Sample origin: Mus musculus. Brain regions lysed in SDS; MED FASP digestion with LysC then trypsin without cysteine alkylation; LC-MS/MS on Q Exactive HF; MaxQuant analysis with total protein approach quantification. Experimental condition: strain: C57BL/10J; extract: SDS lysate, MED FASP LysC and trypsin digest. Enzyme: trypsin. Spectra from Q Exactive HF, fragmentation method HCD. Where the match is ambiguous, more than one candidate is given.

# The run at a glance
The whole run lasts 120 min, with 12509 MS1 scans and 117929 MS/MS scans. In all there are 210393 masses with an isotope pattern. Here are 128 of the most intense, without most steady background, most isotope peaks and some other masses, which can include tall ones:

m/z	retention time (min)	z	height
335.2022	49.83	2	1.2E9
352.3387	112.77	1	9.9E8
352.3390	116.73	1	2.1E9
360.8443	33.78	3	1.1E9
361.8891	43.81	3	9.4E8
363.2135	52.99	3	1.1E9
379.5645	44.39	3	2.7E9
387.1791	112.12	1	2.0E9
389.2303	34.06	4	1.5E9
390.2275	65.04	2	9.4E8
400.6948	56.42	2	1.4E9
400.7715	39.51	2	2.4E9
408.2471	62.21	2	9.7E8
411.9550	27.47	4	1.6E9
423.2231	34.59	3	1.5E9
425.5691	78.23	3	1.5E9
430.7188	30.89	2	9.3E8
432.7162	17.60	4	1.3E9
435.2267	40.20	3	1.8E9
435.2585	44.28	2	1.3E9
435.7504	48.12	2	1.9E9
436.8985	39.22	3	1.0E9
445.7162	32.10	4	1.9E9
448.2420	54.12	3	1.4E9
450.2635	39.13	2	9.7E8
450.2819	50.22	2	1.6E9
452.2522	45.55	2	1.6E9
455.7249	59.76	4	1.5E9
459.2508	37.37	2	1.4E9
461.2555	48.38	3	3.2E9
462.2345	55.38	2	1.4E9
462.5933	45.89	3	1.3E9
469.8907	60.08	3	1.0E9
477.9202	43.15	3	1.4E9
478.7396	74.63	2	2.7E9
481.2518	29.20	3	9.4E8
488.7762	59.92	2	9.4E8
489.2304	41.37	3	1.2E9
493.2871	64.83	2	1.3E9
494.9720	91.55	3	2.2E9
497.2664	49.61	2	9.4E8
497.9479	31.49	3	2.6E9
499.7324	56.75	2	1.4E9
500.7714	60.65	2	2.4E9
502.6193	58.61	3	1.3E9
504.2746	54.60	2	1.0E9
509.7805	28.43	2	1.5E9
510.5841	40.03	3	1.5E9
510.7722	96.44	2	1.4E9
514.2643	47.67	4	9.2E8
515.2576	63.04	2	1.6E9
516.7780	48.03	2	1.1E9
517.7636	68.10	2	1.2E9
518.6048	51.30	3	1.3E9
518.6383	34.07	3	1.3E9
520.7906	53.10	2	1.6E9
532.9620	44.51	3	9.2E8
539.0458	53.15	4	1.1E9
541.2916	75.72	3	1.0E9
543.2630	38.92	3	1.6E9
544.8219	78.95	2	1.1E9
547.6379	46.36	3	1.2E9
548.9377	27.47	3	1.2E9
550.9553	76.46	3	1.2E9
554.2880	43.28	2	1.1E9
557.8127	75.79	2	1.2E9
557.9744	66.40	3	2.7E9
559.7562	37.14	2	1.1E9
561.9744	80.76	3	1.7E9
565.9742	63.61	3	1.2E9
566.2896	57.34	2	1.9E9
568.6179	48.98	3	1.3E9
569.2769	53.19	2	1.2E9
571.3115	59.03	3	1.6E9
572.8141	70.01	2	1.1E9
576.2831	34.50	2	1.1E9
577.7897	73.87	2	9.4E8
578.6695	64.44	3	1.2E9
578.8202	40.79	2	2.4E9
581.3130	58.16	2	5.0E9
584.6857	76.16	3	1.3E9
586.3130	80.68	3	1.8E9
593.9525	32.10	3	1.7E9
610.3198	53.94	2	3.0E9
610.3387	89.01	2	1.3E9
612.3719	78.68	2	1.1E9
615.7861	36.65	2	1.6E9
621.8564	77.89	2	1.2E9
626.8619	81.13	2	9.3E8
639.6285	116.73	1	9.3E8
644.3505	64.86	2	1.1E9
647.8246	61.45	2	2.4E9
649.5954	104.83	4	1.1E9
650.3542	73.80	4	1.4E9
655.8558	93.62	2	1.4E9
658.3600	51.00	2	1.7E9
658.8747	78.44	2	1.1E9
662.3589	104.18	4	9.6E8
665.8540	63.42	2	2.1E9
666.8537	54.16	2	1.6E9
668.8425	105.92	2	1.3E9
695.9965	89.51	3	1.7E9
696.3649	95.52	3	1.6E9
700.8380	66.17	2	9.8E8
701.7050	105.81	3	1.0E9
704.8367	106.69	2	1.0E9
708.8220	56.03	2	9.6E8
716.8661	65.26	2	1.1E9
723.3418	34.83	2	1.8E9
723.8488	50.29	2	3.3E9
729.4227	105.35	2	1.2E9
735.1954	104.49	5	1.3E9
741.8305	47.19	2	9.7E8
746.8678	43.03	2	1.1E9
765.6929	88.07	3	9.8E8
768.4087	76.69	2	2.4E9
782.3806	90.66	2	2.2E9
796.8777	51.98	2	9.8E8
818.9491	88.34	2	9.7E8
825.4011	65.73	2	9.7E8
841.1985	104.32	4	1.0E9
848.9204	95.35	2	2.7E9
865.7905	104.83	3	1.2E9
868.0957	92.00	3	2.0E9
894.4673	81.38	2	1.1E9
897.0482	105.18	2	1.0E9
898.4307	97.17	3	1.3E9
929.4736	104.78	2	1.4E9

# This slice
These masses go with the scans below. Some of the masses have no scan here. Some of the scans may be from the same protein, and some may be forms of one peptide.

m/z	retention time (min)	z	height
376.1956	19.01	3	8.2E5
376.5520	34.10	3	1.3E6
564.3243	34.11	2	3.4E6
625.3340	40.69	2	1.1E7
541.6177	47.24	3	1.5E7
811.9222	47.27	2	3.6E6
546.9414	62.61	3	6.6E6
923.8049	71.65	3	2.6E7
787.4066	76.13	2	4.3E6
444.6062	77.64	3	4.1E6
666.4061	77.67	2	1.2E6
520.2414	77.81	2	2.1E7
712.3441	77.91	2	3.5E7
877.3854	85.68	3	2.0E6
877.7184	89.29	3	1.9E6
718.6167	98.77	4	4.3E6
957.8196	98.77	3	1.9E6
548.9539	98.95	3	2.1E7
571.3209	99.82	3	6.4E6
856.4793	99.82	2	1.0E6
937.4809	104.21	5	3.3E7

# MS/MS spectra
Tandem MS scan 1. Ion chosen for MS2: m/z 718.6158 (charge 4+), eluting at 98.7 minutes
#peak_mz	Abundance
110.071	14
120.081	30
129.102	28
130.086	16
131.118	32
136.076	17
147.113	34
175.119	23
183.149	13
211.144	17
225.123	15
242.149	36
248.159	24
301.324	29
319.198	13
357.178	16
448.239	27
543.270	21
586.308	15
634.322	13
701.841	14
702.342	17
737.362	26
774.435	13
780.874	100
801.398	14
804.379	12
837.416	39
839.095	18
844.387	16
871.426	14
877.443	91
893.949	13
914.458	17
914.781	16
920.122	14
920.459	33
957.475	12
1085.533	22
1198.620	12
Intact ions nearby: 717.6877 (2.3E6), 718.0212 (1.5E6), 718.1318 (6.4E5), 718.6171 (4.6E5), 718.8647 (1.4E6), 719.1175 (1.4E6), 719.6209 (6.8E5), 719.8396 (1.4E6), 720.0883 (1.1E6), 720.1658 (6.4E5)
Candidates, best first: {"LQDIQRAMELLSACQGPARNIDEATK": "very strong"}
Labelled peaks:
* 780.874 = y15^2
* 877.443 = y24^3
* 837.416 = y16^2
* 242.149 = b2
* 147.113 = y1
* 920.459 = y25^3 iso1
* 129.102 = y1-H2O
* 448.239 = y4
* 737.362 = y14^2
* 248.159 = y2
* 1085.533 = b9
* 543.270 = b9^2
* 839.095 = y23^3
* 702.342 = y13^2 iso1
* 130.086 = y1-NH3
* 357.178 = b3
* 586.308 = y11^2
* 225.123 = b2-NH3
* 920.122 = y25^3
* 801.398 = y22^3
* 701.841 = y13^2
* 319.198 = y3
* 893.949 = y17^2
* 1198.620 = b10

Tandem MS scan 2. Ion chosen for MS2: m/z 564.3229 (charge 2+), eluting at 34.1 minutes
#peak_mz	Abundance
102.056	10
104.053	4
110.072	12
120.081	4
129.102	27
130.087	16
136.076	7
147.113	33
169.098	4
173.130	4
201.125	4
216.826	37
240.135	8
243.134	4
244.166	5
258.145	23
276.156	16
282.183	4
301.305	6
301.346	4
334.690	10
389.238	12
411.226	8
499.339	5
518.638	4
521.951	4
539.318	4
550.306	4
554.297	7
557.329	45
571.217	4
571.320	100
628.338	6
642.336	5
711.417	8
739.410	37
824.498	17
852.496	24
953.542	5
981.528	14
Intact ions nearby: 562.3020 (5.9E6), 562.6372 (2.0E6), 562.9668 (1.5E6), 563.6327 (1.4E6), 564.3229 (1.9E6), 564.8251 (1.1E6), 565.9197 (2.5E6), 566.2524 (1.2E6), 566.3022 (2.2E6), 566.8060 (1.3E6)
Candidates, best first: {"RLVSDPALEK": "very strong"}
Labelled peaks:
* 571.320 = b5
* 557.329 = y5
* 739.410 = b7
* 147.113 = y1
* 129.102 = y1-H2O
* 852.496 = b8
* 258.145 = y2-H2O
* 824.498 = a8
* 276.156 = y2
* 130.087 = y1-NH3
* 981.528 = b9
* 389.238 = y3
* 334.690 = b6^2
* 102.056 = immonium E
* 411.226 = PALE internal
* 711.417 = a7
* 554.297 = b5-NH3
* 953.542 = a9
* 243.134 = LE internal
* 282.183 = PAL internal
* 539.318 = y5-H2O
* 169.098 = PA internal

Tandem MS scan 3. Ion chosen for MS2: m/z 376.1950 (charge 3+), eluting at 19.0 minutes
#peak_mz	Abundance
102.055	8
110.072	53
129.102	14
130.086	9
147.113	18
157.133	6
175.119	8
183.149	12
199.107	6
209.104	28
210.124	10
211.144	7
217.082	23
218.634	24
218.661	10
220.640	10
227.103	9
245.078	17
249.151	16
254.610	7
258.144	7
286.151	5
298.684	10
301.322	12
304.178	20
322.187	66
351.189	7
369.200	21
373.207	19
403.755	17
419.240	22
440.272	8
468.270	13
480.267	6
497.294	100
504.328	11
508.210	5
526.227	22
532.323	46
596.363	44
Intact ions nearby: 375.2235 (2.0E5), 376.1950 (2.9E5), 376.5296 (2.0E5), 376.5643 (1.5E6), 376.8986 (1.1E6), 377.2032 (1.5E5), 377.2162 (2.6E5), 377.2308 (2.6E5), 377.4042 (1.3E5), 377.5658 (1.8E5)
Candidates, best first: unassigned
A peptide near this m/z would explain some peaks: HALPLVGHRK [z=3] - y1 147.113, b2 209.104, b3 322.187, b4 419.240, y3 440.272, y4 497.294, b5 532.323, y5 596.363

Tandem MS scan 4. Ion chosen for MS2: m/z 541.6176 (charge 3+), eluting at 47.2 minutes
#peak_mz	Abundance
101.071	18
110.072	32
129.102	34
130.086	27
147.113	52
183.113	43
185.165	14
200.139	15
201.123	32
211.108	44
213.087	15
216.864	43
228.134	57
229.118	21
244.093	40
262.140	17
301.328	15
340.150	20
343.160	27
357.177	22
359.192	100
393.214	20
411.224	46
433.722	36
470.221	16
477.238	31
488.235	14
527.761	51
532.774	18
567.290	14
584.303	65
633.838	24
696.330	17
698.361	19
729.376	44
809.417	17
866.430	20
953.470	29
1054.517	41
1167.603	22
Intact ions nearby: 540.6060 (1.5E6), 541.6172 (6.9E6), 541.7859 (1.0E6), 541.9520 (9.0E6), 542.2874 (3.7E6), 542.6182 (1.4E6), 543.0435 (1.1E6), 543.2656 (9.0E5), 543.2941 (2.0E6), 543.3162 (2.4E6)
Candidates, best first: {"LNEVITSHGAIEPDK": "very strong"}
Labelled peaks:
* 359.192 = y3
* 584.303 = y11^2
* 228.134 = b2
* 147.113 = y1
* 527.761 = y10^2
* 411.224 = AIEP internal
* 729.376 = y7
* 211.108 = b2-NH3
* 1054.517 = y10
* 244.093 = NE internal
* 433.722 = y8^2
* 129.102 = y1-H2O
* 110.072 = immonium H
* 201.123 = EV-CO internal
* 477.238 = y9^2
* 953.470 = y9
* 343.160 = NEV internal
* 130.086 = y1-NH3
* 633.838 = y12^2
* 1167.603 = y11
* 357.177 = b3
* 229.118 = EV internal
* 866.430 = y8
* 340.150 = b3-NH3
* 698.361 = y13^2
* 262.140 = y2
* 470.221 = y4-H2O
* 200.139 = a2
* 213.087 = PD internal
* 488.235 = y4

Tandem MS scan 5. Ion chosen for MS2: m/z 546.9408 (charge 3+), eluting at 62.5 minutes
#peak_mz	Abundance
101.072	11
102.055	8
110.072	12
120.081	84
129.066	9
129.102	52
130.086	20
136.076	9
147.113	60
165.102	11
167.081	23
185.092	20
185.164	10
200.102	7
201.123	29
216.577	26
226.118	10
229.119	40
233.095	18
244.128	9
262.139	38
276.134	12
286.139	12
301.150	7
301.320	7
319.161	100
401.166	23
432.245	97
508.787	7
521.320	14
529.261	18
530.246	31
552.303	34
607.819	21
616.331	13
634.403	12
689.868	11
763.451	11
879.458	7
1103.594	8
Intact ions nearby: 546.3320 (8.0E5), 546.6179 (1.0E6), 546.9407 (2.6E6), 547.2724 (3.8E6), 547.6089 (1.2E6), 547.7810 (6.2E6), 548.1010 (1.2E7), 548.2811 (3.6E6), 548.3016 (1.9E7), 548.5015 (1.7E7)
Candidates, best first: {"EMFQSAGIRMINNK": "strong"}
Labelled peaks:
* 120.081 = immonium F
* 147.113 = y1
* 129.102 = y1-H2O
* 552.303 = y10^2
* 607.819 = y11-NH3^2
* 130.086 = y1-NH3
* 233.095 = a2
* 616.331 = y11^2
* 101.072 = immonium Q
* 689.868 = y12^2
* 244.128 = y2-NH3
* 102.055 = a1
* 1103.594 = y10
* 508.787 = y9^2

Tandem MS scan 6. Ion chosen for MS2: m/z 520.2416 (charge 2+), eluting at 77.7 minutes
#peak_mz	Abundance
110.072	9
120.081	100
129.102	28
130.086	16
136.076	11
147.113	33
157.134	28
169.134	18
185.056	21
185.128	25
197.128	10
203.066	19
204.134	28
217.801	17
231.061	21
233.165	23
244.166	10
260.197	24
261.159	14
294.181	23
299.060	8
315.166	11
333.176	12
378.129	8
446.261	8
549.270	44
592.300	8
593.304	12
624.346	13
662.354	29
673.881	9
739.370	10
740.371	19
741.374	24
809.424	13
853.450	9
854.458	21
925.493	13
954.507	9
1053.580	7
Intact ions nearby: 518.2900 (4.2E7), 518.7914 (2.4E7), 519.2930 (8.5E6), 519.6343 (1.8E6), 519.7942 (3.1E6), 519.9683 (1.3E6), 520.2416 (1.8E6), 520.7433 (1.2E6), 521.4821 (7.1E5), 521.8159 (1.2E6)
Candidates, best first: {"DDFLCLEGK": "very strong"}
Labelled peaks:
* 120.081 = immonium F
* 549.270 = y5
* 147.113 = y1
* 662.354 = y6
* 129.102 = y1-H2O
* 204.134 = y2
* 233.165 = FL-CO internal
* 231.061 = b2
* 203.066 = a2
* 130.086 = y1-NH3
* 261.159 = FL internal
* 809.424 = y7
* 333.176 = y3
* 315.166 = y3-H2O
* 378.129 = b3
* 446.261 = y4

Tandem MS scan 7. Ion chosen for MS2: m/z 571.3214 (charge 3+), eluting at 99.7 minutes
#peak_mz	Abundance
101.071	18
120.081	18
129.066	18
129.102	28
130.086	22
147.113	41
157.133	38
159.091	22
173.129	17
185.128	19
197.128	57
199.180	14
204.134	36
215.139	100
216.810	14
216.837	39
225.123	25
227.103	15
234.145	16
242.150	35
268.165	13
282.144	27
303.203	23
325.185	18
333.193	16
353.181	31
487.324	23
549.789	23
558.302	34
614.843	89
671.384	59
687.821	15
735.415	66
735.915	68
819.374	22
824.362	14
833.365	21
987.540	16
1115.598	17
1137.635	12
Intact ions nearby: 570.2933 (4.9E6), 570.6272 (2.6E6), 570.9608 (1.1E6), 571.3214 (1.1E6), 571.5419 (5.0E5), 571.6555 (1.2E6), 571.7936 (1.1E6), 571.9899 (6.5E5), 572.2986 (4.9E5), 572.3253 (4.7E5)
Candidates, best first: {"EIGALLQQLREQWK": "very strong"}
Labelled peaks:
* 215.139 = a2
* 614.843 = y9^2
* 735.915 = y12^2 iso1
* 735.415 = y12^2
* 671.384 = y10^2
* 147.113 = y1
* 157.133 = AL-CO internal
* 242.150 = LQ internal
* 558.302 = y8^2
* 353.181 = b4-H2O
* 129.102 = y1-H2O
* 282.144 = b3-H2O
* 225.123 = b2-H2O
* 549.789 = y8-NH3^2
* 159.091 = immonium W
* 130.086 = y1-NH3
* 185.128 = AL internal
* 129.066 = GA internal
* 101.071 = immonium Q
* 1115.598 = y8
* 333.193 = y2
* 987.540 = y7

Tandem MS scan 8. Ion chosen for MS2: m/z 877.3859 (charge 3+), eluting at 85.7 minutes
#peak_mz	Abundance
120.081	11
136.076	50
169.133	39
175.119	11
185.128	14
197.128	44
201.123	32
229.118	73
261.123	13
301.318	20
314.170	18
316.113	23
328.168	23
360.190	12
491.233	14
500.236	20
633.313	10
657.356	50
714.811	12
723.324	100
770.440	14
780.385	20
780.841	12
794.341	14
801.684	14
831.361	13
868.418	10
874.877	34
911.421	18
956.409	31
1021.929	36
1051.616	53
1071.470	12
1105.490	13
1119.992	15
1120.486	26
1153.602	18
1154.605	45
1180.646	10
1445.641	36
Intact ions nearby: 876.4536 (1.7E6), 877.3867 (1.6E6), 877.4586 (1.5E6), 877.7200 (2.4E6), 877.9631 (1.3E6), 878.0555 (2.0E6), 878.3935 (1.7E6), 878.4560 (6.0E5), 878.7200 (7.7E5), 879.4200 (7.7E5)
Candidates, best first: {"VEYPVMYSTDPENGHMFNCIQR": "very strong"}
Labelled peaks:
* 723.324 = y12^2
* 229.118 = b2
* 136.076 = immonium Y
* 197.128 = PV internal
* 169.133 = PV-CO internal
* 1021.929 = y17^2
* 1445.641 = y12
* 874.877 = y15^2
* 201.123 = a2
* 956.409 = y16^2
* 1120.486 = y19^2 iso1
* 328.168 = PVM internal
* 780.385 = y6
* 911.421 = y7
* 1119.992 = y19^2
* 491.233 = YPVM internal
* 831.361 = y14^2
* 261.123 = YP internal
* 1071.470 = y18^2
* 714.811 = y12-NH3^2
* 780.841 = y13^2
* 360.190 = YPV internal
* 175.119 = y1
* 120.081 = immonium F
* 633.313 = y5
Another precursor seems to contribute: LAEMEEPALLPGENIK [z=2] - b2 185.128, b3 314.170, y6 657.356, y7 770.440, y10 1051.616

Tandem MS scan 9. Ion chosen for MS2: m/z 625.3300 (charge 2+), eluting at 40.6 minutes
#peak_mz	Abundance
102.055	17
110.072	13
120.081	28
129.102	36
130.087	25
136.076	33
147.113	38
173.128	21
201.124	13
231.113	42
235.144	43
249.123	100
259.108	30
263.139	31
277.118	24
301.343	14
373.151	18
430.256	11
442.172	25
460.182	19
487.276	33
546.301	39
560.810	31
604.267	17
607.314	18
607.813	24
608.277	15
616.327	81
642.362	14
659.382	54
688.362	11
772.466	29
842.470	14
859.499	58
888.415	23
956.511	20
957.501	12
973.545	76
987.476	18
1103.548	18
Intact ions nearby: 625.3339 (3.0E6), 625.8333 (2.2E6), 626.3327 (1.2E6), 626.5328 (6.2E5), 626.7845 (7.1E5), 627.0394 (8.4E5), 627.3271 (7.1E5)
Candidates, best first: {"EFNSLIRNEK": "very strong"}
Labelled peaks:
* 249.123 = a2
* 616.327 = prec-H2O^2
* 973.545 = y8
* 859.499 = y7
* 659.382 = y5
* 546.301 = y4
* 147.113 = y1
* 129.102 = y1-H2O
* 487.276 = y8^2
* 560.810 = y9^2
* 259.108 = b2-H2O
* 772.466 = y6
* 120.081 = immonium F
* 130.087 = y1-NH3
* 277.118 = b2
* 173.128 = SL-CO internal
* 460.182 = b4-H2O
* 1103.548 = b9
* 373.151 = b3-H2O
* 102.055 = a1
* 642.362 = y5-NH3
* 842.470 = y7-NH3
* 201.124 = SL internal
* 430.256 = y7^2

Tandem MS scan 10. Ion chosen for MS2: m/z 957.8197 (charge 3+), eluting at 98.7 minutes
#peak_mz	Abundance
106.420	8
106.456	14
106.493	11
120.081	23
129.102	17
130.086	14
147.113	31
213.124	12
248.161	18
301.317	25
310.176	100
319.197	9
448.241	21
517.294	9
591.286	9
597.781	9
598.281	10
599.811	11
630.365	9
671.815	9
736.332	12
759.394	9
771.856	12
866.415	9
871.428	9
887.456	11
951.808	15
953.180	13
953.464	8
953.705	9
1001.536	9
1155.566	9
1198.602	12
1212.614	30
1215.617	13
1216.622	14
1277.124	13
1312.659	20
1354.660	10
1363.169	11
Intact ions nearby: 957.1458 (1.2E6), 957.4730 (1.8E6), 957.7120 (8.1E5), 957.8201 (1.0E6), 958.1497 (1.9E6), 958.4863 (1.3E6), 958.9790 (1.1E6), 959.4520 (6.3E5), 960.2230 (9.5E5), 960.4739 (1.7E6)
The same neutral mass as scan 1, at another charge and at about the same time. The peaks in common include that scan's b10, y1, y2, y3 and y4.
Candidates, best first: {"LQDIQRAMELLSACQGPARNIDEATK": "weak"}
Labelled peaks:
* 147.113 = y1
* 1212.614 = b22^2
* 448.241 = y4
* 1312.659 = b24^2
* 248.161 = y2
* 129.102 = y1-H2O
* 951.808 = prec-H2O^3
* 130.086 = y1-NH3
* 1277.124 = b23^2
* 1198.602 = b10
* 771.856 = y15-H2O^2
* 1363.169 = b25^2
* 599.811 = b10^2
* 1354.660 = b25-NH3^2
* 319.197 = y3

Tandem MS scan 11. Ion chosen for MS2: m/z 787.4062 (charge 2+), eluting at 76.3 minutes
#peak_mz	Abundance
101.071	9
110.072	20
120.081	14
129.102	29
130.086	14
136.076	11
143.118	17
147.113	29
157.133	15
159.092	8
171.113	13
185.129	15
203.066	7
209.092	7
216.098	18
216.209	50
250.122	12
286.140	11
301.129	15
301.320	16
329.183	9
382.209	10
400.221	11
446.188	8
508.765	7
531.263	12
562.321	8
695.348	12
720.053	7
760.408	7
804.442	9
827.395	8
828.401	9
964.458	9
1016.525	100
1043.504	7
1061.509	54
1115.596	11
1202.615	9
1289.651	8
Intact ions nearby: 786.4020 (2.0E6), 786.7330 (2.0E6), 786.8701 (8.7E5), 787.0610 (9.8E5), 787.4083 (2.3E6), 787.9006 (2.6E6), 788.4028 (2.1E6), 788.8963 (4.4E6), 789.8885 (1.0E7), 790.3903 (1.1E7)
Candidates, best first: {"ALTNLPHTDFTLCK": "very strong"}
Labelled peaks:
* 1061.509 = y9
* 147.113 = y1
* 129.102 = y1-H2O
* 110.072 = immonium H
* 185.129 = b2
* 157.133 = a2
* 120.081 = immonium F
* 130.086 = y1-NH3
* 531.263 = y9^2
* 695.348 = y12^2
* 250.122 = y2
* 400.221 = b4
* 382.209 = b4-H2O
* 329.183 = LTN internal
* 964.458 = y8
* 827.395 = y7
* 1043.504 = y9-H2O

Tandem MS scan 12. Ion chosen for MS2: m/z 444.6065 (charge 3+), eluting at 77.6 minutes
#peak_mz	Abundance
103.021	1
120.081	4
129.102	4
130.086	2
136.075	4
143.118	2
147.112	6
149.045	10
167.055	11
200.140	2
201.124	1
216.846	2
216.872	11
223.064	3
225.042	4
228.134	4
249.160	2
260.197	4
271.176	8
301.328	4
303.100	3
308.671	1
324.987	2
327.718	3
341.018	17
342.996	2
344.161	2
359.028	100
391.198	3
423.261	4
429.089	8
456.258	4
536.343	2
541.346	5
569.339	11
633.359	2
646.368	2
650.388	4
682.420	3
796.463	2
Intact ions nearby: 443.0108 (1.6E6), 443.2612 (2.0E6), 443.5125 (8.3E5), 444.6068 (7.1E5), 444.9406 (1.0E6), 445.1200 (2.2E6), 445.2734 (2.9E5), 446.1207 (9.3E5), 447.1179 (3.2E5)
Candidates, best first: {"AVRELINIYLK": "very strong"}
Labelled peaks:
* 569.339 = b5
* 147.112 = y1
* 541.346 = a5
* 260.197 = y2
* 136.075 = immonium Y
* 456.258 = b4
* 650.388 = y5
* 129.102 = y1-H2O
* 423.261 = y3
* 682.420 = b6
* 130.086 = y1-NH3
* 143.118 = a2
* 796.463 = b7
* 536.343 = y4
* 633.359 = y5-NH3

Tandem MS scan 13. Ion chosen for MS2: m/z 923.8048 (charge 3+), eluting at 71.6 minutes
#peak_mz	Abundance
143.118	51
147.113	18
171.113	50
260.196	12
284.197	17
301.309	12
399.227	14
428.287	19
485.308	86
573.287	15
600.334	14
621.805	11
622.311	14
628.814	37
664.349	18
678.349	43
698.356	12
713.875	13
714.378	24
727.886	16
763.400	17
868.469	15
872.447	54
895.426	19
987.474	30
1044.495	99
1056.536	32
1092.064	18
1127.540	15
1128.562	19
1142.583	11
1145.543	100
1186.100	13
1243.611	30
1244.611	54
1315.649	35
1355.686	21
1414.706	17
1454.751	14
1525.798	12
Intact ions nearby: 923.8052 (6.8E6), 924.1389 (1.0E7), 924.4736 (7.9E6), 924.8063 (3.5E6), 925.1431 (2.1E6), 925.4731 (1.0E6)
Candidates, best first: {"GIIDSTAGEQRQVVAVTGDGTNDGPALK": "very strong"}
Labelled peaks:
* 1145.543 = y12
* 1044.495 = y11
* 485.308 = y5
* 1244.611 = y13
* 872.447 = y9
* 143.118 = a2
* 171.113 = b2
* 678.349 = b13^2
* 628.814 = b12^2
* 1315.649 = y14
* 1056.536 = y21^2
* 1243.611 = y25^2
* 987.474 = y10
* 714.378 = y7
* 1355.686 = b13
* 428.287 = y4
* 1128.562 = b11
* 1092.064 = y22^2
* 147.113 = y1
* 284.197 = b3
* 763.400 = b15^2
* 1414.706 = y15
* 727.886 = b14^2
* 1127.540 = y12-H2O
* 600.334 = y6
* 1454.751 = b14
* 399.227 = b4
* 1186.100 = y24^2
* 260.196 = y2
* 1525.798 = b15
* 1142.583 = y23^2

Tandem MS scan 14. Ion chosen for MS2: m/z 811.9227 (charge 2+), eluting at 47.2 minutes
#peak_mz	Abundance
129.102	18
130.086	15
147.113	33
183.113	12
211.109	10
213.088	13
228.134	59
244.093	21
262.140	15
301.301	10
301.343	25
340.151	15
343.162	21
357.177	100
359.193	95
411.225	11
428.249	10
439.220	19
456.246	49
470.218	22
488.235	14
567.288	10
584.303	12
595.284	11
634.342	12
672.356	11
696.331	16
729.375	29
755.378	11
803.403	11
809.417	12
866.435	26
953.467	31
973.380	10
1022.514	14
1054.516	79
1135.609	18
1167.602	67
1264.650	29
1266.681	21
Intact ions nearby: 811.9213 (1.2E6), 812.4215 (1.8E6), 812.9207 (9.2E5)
Same neutral mass as scan 4, at another charge and at about the same time. Shared peaks include that scan's y3, y4, y7, y8, y9, y10, y11 and y11^2.
Candidates, best first: {"LNEVITSHGAIEPDK": "very strong"}
Labelled peaks:
* 357.177 = b3
* 359.193 = y3
* 1054.516 = y10
* 1167.602 = y11
* 228.134 = b2
* 456.246 = b4
* 147.113 = y1
* 953.467 = y9
* 729.375 = y7
* 1264.650 = b12
* 866.435 = y8
* 343.162 = NEV internal
* 244.093 = NE internal
* 439.220 = b4-NH3
* 1135.609 = b11
* 129.102 = y1-H2O
* 130.086 = y1-NH3
* 262.140 = y2
* 340.151 = b3-NH3
* 488.235 = y4
* 213.088 = PD internal
* 584.303 = y11^2
* 803.403 = prec-NH3^2
* 755.378 = y14^2
* 672.356 = y6
* 411.225 = AIEP internal
* 428.249 = a4
* 211.109 = b2-NH3

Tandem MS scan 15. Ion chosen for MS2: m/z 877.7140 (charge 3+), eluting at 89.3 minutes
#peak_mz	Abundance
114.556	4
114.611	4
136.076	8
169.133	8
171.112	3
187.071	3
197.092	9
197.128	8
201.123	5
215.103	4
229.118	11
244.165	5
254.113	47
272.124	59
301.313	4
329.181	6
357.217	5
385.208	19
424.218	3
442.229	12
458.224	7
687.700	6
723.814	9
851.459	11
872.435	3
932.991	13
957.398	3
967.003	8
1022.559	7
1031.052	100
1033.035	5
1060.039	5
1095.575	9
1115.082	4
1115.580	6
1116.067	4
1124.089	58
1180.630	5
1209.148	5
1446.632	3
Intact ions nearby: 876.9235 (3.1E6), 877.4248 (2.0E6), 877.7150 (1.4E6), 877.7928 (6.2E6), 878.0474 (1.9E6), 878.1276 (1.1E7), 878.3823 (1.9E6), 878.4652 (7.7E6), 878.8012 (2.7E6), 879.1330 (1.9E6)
Candidates, best first: unidentified

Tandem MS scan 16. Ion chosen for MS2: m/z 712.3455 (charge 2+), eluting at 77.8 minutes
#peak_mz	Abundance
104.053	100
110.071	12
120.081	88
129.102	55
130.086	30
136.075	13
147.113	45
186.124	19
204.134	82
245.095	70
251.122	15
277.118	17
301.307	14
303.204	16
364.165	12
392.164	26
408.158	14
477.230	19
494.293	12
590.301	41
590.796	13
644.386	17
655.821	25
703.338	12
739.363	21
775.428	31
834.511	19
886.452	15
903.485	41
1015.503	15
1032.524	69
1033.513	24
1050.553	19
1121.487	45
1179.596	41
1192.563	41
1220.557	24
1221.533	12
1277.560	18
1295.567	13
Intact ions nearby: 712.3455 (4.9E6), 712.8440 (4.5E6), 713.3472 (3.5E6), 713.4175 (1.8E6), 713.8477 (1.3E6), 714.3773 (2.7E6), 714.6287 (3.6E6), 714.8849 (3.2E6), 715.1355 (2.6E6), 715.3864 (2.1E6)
Candidates, best first: {"[Acetyl]-AMFEQMRANVGK": "very strong"}
Labelled peaks:
* 104.053 = immonium M
* 120.081 = immonium F
* 204.134 = y2
* 245.095 = b2
* 1032.524 = y9
* 129.102 = y1-H2O
* 147.113 = y1
* 1121.487 = b9
* 590.301 = y10^2
* 1192.563 = a10
* 903.485 = y8
* 1179.596 = y10
* 775.428 = y7
* 130.086 = y1-NH3
* 392.164 = b3
* 655.821 = y11^2
* 1220.557 = b10
* 186.124 = y2-H2O
* 644.386 = y6
* 277.118 = FE internal
* 303.204 = y3
* 1015.503 = y9-NH3
* 886.452 = y8-NH3
* 408.158 = MFE internal
* 364.165 = a3
* 703.338 = prec-H2O^2

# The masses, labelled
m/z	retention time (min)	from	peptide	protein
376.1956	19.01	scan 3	unknown	-
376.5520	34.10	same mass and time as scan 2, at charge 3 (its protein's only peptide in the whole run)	RLVSDPALEK	Glt1d1 (rests on one peptide)
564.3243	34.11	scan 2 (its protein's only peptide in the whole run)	RLVSDPALEK	Glt1d1 (rests on one peptide)
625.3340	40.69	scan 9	EFNSLIRNEK	Atp2b4
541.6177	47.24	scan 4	LNEVITSHGAIEPDK	Nmt2
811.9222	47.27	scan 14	LNEVITSHGAIEPDK	Nmt2
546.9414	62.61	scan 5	EMFQSAGIRMINNK	Trnt1
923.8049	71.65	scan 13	GIIDSTAGEQRQVVAVTGDGTNDGPALK	Atp2b4
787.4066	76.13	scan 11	ALTNLPHTDFTLCK	Eif3k
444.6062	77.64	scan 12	AVRELINIYLK	Nmt2
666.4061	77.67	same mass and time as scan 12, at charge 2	AVRELINIYLK	Nmt2
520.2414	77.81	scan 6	DDFLCLEGK	Atp2b4
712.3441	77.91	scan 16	[Acetyl]-AMFEQMRANVGK	Eif3k
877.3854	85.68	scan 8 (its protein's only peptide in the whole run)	VEYPVMYSTDPENGHMFNCIQR	Mgst3 (rests on one peptide)
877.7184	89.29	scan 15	unknown	-
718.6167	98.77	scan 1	LQDIQRAMELLSACQGPARNIDEATK	Nmt2
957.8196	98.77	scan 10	LQDIQRAMELLSACQGPARNIDEATK (uncertain)	Nmt2, if the peptide is right
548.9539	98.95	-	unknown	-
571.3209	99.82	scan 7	EIGALLQQLREQWK	Trnt1
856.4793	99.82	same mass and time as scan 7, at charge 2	EIGALLQQLREQWK	Trnt1
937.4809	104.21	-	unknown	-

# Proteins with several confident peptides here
- Scans 1, 4, 12 and 14: 3 peptides of Glycylpeptide N-tetradecanoyltransferase 2 (Nmt2, O70311). These scans cover residues 122-147, 161-175 and 381-391 of its 529 residues. Scan 10 may belong here too.
- Scans 5 and 7: 2 peptides of CCA tRNA nucleotidyltransferase 1, mitochondrial (Trnt1, Q8K1J6). These scans cover residues 91-104 and 403-416 of its 434 residues.
- Scans 6, 9 and 13: 3 peptides of Plasma membrane calcium-transporting ATPase 4 (Atp2b4, Q6Q477). These scans cover residues 718-736 and 768-795 of its 1205 residues.
- Scans 11 and 16: 2 peptides of Eukaryotic translation initiation factor 3 subunit K (Eif3k, Q9DBZ5). These scans cover residues 2-13 and 73-86 of its 218 residues.